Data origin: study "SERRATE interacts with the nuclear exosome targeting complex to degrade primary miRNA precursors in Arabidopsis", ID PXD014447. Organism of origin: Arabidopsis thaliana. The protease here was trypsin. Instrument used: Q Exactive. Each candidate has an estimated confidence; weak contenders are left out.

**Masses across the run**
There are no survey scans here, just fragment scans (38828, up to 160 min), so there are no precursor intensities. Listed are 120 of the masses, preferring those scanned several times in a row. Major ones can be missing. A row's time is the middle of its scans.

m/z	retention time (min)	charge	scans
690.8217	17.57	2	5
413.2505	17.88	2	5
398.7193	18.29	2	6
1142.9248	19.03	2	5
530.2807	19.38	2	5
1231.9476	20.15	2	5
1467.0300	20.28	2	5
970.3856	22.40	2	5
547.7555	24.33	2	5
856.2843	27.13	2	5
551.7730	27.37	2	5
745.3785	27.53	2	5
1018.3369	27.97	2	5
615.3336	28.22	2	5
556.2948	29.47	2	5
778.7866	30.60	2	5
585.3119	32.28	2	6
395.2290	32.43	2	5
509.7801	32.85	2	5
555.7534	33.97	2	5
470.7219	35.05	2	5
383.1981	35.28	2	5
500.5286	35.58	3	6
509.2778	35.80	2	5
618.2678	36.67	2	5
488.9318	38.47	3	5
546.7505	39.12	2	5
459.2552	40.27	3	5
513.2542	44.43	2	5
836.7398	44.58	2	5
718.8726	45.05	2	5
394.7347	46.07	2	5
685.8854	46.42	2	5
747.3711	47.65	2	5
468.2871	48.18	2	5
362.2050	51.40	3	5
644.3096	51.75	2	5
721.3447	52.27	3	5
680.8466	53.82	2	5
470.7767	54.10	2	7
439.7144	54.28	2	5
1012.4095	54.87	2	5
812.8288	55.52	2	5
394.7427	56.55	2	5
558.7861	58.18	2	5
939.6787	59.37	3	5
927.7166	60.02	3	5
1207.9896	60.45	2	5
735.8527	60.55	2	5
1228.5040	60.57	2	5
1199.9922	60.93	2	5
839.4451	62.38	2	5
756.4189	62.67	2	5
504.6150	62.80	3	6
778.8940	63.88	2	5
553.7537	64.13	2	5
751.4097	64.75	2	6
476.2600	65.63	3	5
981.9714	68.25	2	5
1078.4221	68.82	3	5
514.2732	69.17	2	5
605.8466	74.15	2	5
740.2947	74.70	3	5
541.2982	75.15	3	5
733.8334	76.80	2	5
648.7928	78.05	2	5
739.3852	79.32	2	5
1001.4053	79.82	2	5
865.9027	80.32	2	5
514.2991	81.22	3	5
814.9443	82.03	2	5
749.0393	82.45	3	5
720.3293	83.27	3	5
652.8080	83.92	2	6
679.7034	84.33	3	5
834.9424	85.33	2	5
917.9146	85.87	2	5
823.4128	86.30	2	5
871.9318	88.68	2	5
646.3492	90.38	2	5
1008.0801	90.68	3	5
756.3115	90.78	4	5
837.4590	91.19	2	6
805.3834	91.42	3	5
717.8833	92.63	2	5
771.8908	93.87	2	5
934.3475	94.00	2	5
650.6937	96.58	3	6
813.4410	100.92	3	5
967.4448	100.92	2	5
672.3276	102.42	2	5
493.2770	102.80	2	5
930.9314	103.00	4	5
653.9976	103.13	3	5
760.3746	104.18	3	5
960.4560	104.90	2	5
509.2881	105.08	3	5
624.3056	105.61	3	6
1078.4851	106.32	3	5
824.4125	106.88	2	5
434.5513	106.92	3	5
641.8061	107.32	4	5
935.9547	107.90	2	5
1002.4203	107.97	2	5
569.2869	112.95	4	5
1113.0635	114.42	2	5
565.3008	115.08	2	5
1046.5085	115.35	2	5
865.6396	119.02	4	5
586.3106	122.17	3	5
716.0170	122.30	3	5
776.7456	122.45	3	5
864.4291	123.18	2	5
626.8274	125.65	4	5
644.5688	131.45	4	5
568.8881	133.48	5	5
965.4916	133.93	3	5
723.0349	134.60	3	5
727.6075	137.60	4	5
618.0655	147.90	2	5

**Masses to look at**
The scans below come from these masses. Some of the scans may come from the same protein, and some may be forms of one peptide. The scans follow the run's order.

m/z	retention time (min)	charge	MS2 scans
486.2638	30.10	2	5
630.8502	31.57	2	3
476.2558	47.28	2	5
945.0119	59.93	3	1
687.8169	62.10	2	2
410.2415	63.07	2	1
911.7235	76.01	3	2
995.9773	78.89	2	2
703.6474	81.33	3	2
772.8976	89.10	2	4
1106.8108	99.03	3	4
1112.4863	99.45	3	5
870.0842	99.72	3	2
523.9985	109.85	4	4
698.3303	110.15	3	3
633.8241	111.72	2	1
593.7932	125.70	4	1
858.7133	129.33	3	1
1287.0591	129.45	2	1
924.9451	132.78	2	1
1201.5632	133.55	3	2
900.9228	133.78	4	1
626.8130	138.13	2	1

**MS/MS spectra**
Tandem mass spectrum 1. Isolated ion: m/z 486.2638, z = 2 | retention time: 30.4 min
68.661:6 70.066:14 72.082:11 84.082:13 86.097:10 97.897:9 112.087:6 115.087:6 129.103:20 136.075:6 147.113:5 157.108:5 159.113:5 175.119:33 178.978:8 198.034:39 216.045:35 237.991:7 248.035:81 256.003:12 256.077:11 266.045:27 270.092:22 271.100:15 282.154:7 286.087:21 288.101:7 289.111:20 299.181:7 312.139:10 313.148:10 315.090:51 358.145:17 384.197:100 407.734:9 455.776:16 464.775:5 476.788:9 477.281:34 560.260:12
Fragment annotation:
70.066  imm P
86.097  imm L/I
112.087  imm R-NH3
115.087  a2
157.108  y1-H2O
175.119  y1
282.154  b3-NH3
299.181  b3
560.260  y5
Sequence: AARLPGAC(cam)R, high
From: Non-specific lipid-transfer protein 5 (LTP5, Q9XFS7)

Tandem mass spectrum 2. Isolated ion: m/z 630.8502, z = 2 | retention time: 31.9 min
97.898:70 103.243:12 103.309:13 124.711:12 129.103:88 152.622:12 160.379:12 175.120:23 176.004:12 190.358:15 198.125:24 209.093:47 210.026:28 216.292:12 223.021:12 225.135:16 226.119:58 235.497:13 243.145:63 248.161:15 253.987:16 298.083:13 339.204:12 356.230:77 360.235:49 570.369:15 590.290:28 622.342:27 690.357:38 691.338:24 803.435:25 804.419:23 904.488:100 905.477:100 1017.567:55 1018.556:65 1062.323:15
Fragment annotation:
175.120  y1
225.135  b2-H2O
226.119  b2-NH3
243.145  b2
339.204  b3-NH3
356.230  b3
360.235  y3
570.369  b5
590.290  y5
622.342  precursor-NH3^2+
691.338  y6
804.419  y7
905.477  y8
1018.556  y9
Sequence: NKITITN(deam)DKGR, high
From: Heat shock 70 kDa protein 1 (HSP70-1, P22953) (or a close relative)

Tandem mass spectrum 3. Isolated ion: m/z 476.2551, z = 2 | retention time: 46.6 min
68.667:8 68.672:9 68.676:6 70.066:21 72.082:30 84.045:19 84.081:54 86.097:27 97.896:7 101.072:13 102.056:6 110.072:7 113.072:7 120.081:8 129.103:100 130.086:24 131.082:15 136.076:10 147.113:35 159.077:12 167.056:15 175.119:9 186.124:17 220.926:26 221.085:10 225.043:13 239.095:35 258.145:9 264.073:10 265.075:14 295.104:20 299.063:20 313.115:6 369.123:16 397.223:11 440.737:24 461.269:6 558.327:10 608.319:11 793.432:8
Fragment annotation:
84.045  imm Q-NH3
84.081  imm K-NH3
101.072  imm Q
120.081  imm F
129.103  y1-H2O
130.086  y1-NH3
131.082  a2
147.113  y1
159.077  b2
258.145  y2-NH3
397.223  y6^2+
440.737  y7^2+
608.319  y4
793.432  y6
Sequence: ASGKWFQK, very high
From: Myrosinase 1 (TGG1, P37702)

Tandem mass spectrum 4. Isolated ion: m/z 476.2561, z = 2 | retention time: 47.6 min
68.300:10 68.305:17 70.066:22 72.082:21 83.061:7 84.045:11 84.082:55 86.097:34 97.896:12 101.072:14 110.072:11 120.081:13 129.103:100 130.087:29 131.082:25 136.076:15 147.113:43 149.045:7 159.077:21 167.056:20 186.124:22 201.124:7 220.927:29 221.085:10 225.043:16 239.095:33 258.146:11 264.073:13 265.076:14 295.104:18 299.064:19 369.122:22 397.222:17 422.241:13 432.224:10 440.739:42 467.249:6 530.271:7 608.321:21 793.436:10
Same precursor as scan 3. Recurring here: scan 3's b2, y1, y4, y6, y6^2+ and y7^2+.
Fragment annotation:
84.045  imm Q-NH3
84.082  imm K-NH3
101.072  imm Q
120.081  imm F
129.103  y1-H2O
130.087  y1-NH3
131.082  a2
147.113  y1
159.077  b2
258.146  y2-NH3
397.222  y6^2+
422.241  y3
432.224  y7-NH3^2+
440.739  y7^2+
467.249  precursor-H2O^2+
530.271  b5
608.321  y4
793.436  y6
Sequence: ASGKWFQK, very high
From: Myrosinase 1 (TGG1, P37702)

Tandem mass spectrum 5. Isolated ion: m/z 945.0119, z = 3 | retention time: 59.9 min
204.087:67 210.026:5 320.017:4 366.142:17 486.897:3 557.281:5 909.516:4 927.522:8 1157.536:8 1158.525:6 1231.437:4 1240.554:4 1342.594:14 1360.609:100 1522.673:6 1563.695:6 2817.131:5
Fragment annotation: none
Sequence: none found

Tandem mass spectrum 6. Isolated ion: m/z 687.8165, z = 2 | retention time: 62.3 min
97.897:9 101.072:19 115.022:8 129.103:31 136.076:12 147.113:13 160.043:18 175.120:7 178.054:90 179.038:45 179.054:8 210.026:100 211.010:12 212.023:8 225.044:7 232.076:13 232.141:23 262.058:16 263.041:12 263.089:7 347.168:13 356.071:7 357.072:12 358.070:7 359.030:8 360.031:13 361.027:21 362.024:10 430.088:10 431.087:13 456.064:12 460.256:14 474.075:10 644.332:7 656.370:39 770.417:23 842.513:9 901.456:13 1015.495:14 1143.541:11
Fragment annotation:
101.072  imm Q
175.120  y1
232.076  b2
232.141  y2
347.168  y3
460.256  y4
656.370  y6
770.417  y7
901.456  y8
1015.495  y9
1143.541  y10
Sequence: AC(cam)QNMNPVIDGR, very high
From: hypothetical protein (AT9943_LOCUS9643, A0A7G2EGT9)

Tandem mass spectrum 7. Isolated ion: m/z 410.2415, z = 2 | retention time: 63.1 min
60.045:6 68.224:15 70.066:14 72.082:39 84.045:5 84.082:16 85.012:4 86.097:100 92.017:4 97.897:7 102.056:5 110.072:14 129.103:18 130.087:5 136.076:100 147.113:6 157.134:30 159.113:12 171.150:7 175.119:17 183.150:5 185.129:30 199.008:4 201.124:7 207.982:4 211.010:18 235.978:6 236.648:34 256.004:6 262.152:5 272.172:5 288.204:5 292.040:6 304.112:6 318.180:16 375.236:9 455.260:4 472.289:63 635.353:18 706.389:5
Fragment annotation:
60.045  imm S
70.066  imm P
86.097  imm L/I
136.076  imm Y
157.134  a2
175.119  y1
185.129  b2
201.124  int(IS)
236.648  y4^2+
262.152  y2
318.180  y5^2+
375.236  y3
455.260  y4-NH3
472.289  y4
635.353  y5
706.389  y6
Sequence: LAYPISR, very high
From: Protein HOTHEAD (HTH, Q9S746)

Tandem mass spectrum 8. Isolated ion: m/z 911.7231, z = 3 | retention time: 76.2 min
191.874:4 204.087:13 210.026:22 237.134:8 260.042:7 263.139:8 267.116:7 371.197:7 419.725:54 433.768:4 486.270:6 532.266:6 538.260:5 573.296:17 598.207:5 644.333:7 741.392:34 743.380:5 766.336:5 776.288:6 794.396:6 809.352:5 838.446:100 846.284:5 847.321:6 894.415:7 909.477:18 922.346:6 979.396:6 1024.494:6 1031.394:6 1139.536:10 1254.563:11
Fragment annotation:
267.116  a2
371.197  y9^2+
419.725  y10^2+
486.270  y6
573.296  y7
644.333  y8
741.392  y9
838.446  y10
909.477  y11
979.396  b11
1024.494  y12
1139.536  y13
1254.563  y14
Sequence: MYQGAGGEAGGPGASGMDDDAPPASGGAGPK, high
From: Heat shock 70 kDa protein 1 (HSP70-1, P22953)

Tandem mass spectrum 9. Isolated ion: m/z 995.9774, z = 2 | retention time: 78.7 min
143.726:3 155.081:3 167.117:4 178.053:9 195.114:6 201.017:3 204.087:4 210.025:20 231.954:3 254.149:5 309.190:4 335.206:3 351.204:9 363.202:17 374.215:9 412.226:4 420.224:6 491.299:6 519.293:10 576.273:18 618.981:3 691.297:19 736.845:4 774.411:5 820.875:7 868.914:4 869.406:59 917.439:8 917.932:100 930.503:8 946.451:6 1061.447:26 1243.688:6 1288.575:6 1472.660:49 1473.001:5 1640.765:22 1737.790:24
Fragment annotation:
155.081  int(GP)
167.117  int(PP-CO)
195.114  int(PP)
254.149  b3
351.204  b4
363.202  int(PPPA)
374.215  y3
491.299  a6
519.293  b6
576.273  y5
691.297  y6
820.875  y17^2+
869.406  y18^2+
917.932  y19^2+
930.503  b11
946.451  y20^2+
1061.447  y10
1288.575  y13
1472.660  y15
1640.765  y17
1737.790  y18
Sequence: VGPPPAPSGGLPGTDN(deam)SDQAR, very high
From: 16 kDa subunit of oxygen evolving system of photosystem II (At4g21280, A0A178UY46)

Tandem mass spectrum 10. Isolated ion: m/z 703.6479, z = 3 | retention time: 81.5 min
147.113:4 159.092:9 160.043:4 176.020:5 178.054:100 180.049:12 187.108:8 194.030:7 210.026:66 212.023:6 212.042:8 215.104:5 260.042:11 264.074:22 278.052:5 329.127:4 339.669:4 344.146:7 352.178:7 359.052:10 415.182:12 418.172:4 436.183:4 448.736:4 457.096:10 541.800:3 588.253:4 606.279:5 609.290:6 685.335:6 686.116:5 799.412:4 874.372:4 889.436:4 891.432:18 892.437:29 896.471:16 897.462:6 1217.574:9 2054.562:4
Fragment annotation:
147.113  y1
159.092  imm W
352.178  y6^2+
418.172  y3-H2O
436.183  y3
609.290  y11^2+
685.335  y6-H2O
874.372  b8-H2O
889.436  y7
1217.574  y11
Sequence: QSHPNPC(cam)APGSSWPGIEC(cam)K, high
From: Receptor like protein 29 (RLP29, Q9SJH6)

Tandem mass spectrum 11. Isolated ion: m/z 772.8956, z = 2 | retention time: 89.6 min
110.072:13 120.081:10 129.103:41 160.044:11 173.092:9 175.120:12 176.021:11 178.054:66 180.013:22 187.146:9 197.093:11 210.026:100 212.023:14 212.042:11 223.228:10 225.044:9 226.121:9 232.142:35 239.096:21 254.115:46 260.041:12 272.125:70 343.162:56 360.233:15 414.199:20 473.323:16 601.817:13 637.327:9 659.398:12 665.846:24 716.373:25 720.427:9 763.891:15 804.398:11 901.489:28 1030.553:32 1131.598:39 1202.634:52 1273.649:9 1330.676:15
Fragment annotation:
173.092  int(AT)
175.120  y1
197.093  b2-H2O
232.142  y2
254.115  b3-H2O
272.125  b3
343.162  b4
360.233  y3
414.199  b5
473.323  y4
601.817  y10^2+
637.327  y11^2+
659.398  y5
665.846  y12^2+
716.373  y13^2+
763.891  precursor-H2O^2+
901.489  y7
1030.553  y8
1131.598  y9
1202.634  y10
1273.649  y11
1330.676  y12
Sequence: (ac)-ATGAATENQWLKGR, very high
From: Ribonuclease TUDOR 2 (TSN2, Q9FLT0)

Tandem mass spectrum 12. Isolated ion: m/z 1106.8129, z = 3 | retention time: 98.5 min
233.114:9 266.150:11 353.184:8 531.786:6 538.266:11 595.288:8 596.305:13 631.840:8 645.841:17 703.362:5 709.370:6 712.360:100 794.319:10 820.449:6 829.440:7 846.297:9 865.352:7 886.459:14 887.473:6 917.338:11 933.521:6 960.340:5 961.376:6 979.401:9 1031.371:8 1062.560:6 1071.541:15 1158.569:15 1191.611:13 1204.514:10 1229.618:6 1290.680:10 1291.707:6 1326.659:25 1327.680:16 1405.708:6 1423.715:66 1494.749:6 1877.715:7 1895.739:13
Compared with scan 8, the neutral mass is about 585.27 Da heavier. The peaks in common include that scan's b11. Shifted by that mass: that scan's y6 to 1071.541 (y11 here), y7 to 1158.569 (y12 here), y8 to 1229.618 (y13 here), y9 to 1326.659 (y14 here), y10 to 1423.715 (y15 here).
Fragment annotation:
233.114  y2
266.150  int(APP)
353.184  int(PPAS)
703.362  y15-H2O^2+
712.360  y15^2+
794.319  b8
829.440  y7
865.352  b9
886.459  y8
979.401  b11
1071.541  y11
1158.569  y12
1204.514  b14
1229.618  y13
1326.659  y14
1405.708  y15-H2O
1423.715  y15
1494.749  y16
1877.715  b21-H2O
1895.739  b21
Sequence: MYQGAGGEAGGPGASGMDDDAPPASGGAGPKIEEVD, high
From: Heat shock 70 kDa protein 1 (HSP70-1, P22953)

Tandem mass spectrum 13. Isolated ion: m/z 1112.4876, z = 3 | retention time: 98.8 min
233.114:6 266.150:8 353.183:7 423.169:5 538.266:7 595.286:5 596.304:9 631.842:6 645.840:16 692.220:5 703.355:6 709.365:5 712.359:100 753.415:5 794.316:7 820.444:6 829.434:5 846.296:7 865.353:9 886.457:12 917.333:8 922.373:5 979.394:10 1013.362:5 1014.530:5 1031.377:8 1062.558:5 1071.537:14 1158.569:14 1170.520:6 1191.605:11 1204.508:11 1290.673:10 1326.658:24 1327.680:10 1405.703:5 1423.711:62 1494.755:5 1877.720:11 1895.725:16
Fragment annotation:
233.114  y2
266.150  int(APP)
353.183  int(PPAS)
423.169  b3
703.355  y15-H2O^2+
712.359  y15^2+
794.316  b8
829.434  y7
865.353  b9
886.457  y8
922.373  b10
979.394  b11
1071.537  y11
1158.569  y12
1204.508  b14
1326.658  y14
1405.703  y15-H2O
1423.711  y15
1494.755  y16
Sequence: MYQGAGGEAGGPGASGM(ox)DDDAPPASGGAGPKIEEVD selected as M+1, moderate; or MYQGAGGEAGGP(ox)GASGMDDDAPPASGGAGPKIEEVD selected as M+1, very low
Localization is not certain.
From: Heat shock 70 kDa protein 1 (HSP70-1, P22953)

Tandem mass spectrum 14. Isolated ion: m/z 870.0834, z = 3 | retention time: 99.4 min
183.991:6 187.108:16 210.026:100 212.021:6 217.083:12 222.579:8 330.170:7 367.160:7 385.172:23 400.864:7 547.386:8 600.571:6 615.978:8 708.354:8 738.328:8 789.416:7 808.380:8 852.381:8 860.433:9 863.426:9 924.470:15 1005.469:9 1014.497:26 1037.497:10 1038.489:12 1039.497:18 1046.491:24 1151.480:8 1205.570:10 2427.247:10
Fragment annotation: none
Sequence: no confident match

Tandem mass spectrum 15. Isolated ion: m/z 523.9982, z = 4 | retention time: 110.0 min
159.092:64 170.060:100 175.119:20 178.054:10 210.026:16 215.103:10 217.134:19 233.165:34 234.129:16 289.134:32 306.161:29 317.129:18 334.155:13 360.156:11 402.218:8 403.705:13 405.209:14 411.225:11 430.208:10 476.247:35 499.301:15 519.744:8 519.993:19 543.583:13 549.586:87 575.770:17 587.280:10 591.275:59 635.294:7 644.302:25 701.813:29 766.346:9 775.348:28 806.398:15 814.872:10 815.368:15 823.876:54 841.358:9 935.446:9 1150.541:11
Fragment annotation:
159.092  imm W
175.119  y1
306.161  a2
334.155  b2
360.156  int(PFD)
403.705  y7^2+
405.209  y3
476.247  y4
519.744  precursor-NH3^4+
519.993  precursor-NH3^4+ 13C
549.586  y14^3+
575.770  y10^2+
587.280  y15^3+
591.275  y5
635.294  b10-H2O^2+
644.302  b10^2+
701.813  y12^2+
766.346  y13-H2O^2+
775.348  y13^2+
814.872  y14-H2O^2+
815.368  y14-NH3^2+
823.876  y14^2+
935.446  y8
1150.541  y10
Sequence: WFLPFDHSQESKDATER, very high
From: Myrosinase 1 (TGG1, P37702)

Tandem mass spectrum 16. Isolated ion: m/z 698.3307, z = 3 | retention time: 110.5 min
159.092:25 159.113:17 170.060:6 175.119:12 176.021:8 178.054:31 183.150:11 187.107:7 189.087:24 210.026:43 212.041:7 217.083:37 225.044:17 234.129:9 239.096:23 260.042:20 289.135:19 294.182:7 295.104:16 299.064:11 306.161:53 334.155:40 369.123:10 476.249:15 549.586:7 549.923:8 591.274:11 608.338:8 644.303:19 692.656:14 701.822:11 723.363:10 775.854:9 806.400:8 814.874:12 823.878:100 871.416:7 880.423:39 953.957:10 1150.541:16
The same neutral mass as scan 15, at another charge and at about the same time. Recurring here: scan 15's b10^2+, y1, y4, y5, y10, y12^2+, y14^2+ and y14^3+.
Fragment annotation:
159.092  imm W
175.119  y1
189.087  int(ES-CO)
217.083  int(ES)
306.161  a2
334.155  b2
476.249  y4
549.586  y14^3+
549.923  y14^3+ 13C
591.274  y5
644.303  b10^2+
692.656  precursor-NH3^3+
701.822  y12^2+
806.400  b6
814.874  y14-H2O^2+
823.878  y14^2+
871.416  y15-H2O^2+
880.423  y15^2+
953.957  y16^2+
1150.541  y10
Sequence: WFLPFDHSQESKDATER, very high
From: Myrosinase 1 (TGG1, P37702)

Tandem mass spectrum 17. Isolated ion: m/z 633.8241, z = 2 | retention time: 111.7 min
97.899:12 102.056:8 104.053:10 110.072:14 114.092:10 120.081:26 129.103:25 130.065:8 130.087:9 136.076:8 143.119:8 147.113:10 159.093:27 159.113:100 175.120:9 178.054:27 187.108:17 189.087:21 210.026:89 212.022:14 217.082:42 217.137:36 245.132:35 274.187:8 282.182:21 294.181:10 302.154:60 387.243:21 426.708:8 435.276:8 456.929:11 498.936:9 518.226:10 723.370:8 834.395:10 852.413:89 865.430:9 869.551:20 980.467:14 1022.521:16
Fragment annotation:
104.053  imm M
120.081  imm F
129.103  y1-H2O
130.087  y1-NH3
147.113  y1
217.137  a2
245.132  b2
302.154  b3
426.708  y8^2+
518.226  int(PTGFD)
834.395  y8-H2O
852.413  y8
1022.521  y10
Sequence: MLGIPTGFDSTK, high
From: hypothetical protein (AT9943_LOCUS22411, A0A7G2FIW1)

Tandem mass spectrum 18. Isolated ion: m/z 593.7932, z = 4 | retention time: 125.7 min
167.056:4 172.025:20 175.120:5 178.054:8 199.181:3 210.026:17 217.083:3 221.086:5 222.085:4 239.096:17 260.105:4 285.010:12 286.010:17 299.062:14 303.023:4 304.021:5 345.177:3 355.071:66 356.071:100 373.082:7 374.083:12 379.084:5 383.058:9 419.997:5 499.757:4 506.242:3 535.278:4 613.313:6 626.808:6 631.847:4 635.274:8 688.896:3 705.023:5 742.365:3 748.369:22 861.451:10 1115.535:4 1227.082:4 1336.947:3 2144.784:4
Fragment annotation:
175.120  y1
260.105  b2
499.757  y8^2+
506.242  y4
535.278  y9^2+
635.274  y5
705.023  y19^3+
748.369  y6
861.451  y7
Sequence: MQTGFGADRIPEAHILEMAER, high
From: Ribonuclease TUDOR 2 (TSN2, Q9FLT0)

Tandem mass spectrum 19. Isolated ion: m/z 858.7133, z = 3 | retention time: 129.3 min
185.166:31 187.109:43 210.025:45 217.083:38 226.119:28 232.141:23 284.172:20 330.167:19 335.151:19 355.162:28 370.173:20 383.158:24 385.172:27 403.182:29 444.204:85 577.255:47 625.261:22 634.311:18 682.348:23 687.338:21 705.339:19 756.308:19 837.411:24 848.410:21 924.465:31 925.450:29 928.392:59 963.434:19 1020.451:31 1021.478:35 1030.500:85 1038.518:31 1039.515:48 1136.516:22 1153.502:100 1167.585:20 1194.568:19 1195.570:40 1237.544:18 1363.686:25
Fragment annotation:
185.166  a2
232.141  y2
370.173  int(PGTN)
577.255  y10^2+
625.261  y5
756.308  y6
928.392  y8
1153.502  y10
1237.544  y23^2+
Sequence: VIDGSTFDESPGTNPQATMMMMGR selected as M+1, high
From: Protein HOTHEAD (HTH, Q9S746)

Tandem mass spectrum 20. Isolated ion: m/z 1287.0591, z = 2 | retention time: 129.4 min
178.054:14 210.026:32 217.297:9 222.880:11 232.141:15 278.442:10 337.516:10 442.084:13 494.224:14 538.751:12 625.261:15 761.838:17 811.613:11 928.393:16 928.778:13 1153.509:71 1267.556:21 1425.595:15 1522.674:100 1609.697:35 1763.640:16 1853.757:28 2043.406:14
Fragment annotation:
232.141  y2
494.224  y4
625.261  y5
761.838  y14^2+
928.393  y8
1153.509  y10
1267.556  y11
1425.595  y13
1522.674  y14
1609.697  y15
1853.757  y17
Sequence: VIDGSTFDESPGTNPQATMMMMGR, high
From: Protein HOTHEAD (HTH, Q9S746)

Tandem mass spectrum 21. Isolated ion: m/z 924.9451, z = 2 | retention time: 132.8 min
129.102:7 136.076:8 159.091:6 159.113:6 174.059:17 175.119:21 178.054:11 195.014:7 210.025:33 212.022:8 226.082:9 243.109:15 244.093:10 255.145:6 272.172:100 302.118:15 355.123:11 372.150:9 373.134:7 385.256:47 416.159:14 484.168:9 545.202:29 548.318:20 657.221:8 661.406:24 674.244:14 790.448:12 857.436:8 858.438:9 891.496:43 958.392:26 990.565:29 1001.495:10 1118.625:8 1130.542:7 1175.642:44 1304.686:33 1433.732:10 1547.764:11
Fragment annotation:
136.076  imm Y
174.059  b1
175.119  y1
226.082  int(NE-H2O)
243.109  int(QN)
244.093  int(NE)
255.145  y2-NH3
272.172  y2
302.118  b2
355.123  int(NEE-H2O)
372.150  int(QNE)
373.134  int(NEE)
385.256  y3
416.159  b3
545.202  b4
548.318  y4
657.221  b5-NH3
661.406  y5
674.244  b5
790.448  y6
891.496  y7
958.392  b8
990.565  y8
1118.625  y9
1175.642  y10
1304.686  y11
1433.732  y12
1547.764  y13
Sequence: (ac)-MQNEEGQVTELYIPR, very high
From: Small ribosomal subunit protein eS21y (RPS21C, Q3E902)

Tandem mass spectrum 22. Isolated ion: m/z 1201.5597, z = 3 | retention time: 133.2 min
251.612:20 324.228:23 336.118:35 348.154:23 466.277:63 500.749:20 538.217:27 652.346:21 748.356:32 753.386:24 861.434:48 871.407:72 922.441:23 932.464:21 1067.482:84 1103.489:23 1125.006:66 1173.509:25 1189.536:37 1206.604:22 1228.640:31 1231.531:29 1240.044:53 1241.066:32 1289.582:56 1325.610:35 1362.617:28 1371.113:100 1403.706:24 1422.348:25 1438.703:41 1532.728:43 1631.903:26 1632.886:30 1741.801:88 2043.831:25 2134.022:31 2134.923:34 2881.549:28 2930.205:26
Fragment annotation:
324.228  int(PLI)
336.118  int(YGD)
348.154  b3-H2O
466.277  y3
538.217  b5
652.346  y5
748.356  b7
753.386  y6
861.434  b8
871.407  y15^2+
1067.482  y19^2+
1125.006  y20^2+
1189.536  y21^2+
1206.604  b11-H2O
1228.640  y10
1231.531  y22-NH3^2+
1240.044  y22^2+
1289.582  y23^2+
1362.617  y24-NH3^2+
1371.113  y24^2+
1532.728  y27^2+
1741.801  y15
Sequence: TTYGDPLIYVTEN(deam)GFSTPGDEDFEKATADYKR selected as M+1, high
From: Myrosinase 1 (TGG1, P37702)

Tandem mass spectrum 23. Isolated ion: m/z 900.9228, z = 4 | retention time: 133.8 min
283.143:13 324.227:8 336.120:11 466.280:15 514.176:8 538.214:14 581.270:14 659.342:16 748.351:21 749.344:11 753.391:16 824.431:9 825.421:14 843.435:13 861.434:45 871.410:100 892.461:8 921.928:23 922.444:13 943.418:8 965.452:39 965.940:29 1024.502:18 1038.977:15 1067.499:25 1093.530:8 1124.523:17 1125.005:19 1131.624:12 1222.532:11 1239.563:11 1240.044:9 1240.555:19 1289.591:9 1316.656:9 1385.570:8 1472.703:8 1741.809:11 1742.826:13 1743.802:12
Fragment annotation:
324.227  int(PLI)
336.120  int(YGD)
466.280  y3
514.176  int(PGDED)
538.214  b5
581.270  y15^3+
748.351  b7
753.391  y6
824.431  y7
843.435  b8-H2O
861.434  b8
871.410  y15^2+
921.928  y16^2+
965.452  y17^2+
1024.502  b9
1038.977  y18^2+
1067.499  y19^2+
1124.523  y20^2+
1239.563  y22^2+
1472.703  y12
1741.809  y15
1742.826  y15 13C
Sequence: TTYGDPLIYVTENGFSTPGDEDFEKATADYKR, high
From: Myrosinase 1 (TGG1, P37702)

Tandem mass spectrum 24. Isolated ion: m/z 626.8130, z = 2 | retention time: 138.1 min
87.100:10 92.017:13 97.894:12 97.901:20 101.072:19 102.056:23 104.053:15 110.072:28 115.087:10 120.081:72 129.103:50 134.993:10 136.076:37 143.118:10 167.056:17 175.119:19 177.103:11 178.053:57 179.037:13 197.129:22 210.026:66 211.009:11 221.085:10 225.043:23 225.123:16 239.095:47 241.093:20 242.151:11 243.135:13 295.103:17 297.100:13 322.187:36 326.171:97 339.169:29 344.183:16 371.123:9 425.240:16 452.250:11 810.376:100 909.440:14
Fragment annotation:
102.056  a1
120.081  imm F
175.119  y1
197.129  int(VP)
225.123  b2-H2O
243.135  b2
322.187  y2
326.171  b3-H2O
344.183  b3
425.240  b4-H2O
810.376  y6
909.440  y7
Sequence: (ac)-SLTVPEFDFR, very high
From: Afadin/alpha-actinin-binding protein (At2g18876, Q8GW47)

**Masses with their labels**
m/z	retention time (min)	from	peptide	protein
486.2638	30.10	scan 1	AARLPGAC(cam)R	LTP5
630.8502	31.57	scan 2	NKITITN(deam)DKGR	HSP70-1 (or a close relative)
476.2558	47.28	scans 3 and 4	ASGKWFQK	TGG1
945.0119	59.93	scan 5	unknown	-
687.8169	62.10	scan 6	AC(cam)QNMNPVIDGR	hypothetical protein (A0A7G2EGT9)
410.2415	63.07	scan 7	LAYPISR	HTH
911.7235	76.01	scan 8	MYQGAGGEAGGPGASGMDDDAPPASGGAGPK	HSP70-1
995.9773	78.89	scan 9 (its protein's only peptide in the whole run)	VGPPPAPSGGLPGTDN(deam)SDQAR	16 kDa subunit of oxygen evolving system of photosystem II (A0A178UY46) (rests on one peptide)
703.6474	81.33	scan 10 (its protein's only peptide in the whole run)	QSHPNPC(cam)APGSSWPGIEC(cam)K	RLP29 (rests on one peptide)
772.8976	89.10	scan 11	(ac)-ATGAATENQWLKGR	TSN2
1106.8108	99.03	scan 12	MYQGAGGEAGGPGASGMDDDAPPASGGAGPKIEEVD	HSP70-1
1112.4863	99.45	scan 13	MYQGAGGEAGGPGASGM(ox)DDDAPPASGGAGPKIEEVD selected as M+1 (site uncertain)	HSP70-1
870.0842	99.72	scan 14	unknown	-
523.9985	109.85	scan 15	WFLPFDHSQESKDATER	TGG1
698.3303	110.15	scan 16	WFLPFDHSQESKDATER	TGG1
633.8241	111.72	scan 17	MLGIPTGFDSTK	hypothetical protein (A0A7G2FIW1)
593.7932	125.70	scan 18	MQTGFGADRIPEAHILEMAER	TSN2
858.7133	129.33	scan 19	VIDGSTFDESPGTNPQATMMMMGR selected as M+1	HTH
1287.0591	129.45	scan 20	VIDGSTFDESPGTNPQATMMMMGR	HTH
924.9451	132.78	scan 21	(ac)-MQNEEGQVTELYIPR	RPS21C
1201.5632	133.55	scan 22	TTYGDPLIYVTEN(deam)GFSTPGDEDFEKATADYKR selected as M+1	TGG1
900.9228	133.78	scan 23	TTYGDPLIYVTENGFSTPGDEDFEKATADYKR	TGG1
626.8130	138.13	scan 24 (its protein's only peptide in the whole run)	(ac)-SLTVPEFDFR	Afadin/alpha-actinin-binding protein (Q8GW47) (rests on one peptide)

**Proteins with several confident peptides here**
- Scans 2, 8, 12 and 13: 3 peptides of Heat shock 70 kDa protein 1 (HSP70-1, P22953). These scans cover residues 505-515 and 616-651 of its 651 residues. 1 of the peptides could also come from a close relative.
- Scans 3, 4, 15, 16, 22 and 23: 3 peptides of Myrosinase 1 (TGG1, P37702). These scans cover residues 279-295, 409-440 and 502-509 of its 541 residues.
- Scans 7, 19 and 20: 2 peptides of Protein HOTHEAD (HTH, Q9S746). These scans cover residues 428-434 and 554-577 of its 594 residues.
- Scans 11 and 18: 2 peptides of Ribonuclease TUDOR 2 (TSN2, Q9FLT0). These scans cover residues 2-15 and 679-699 of its 985 residues.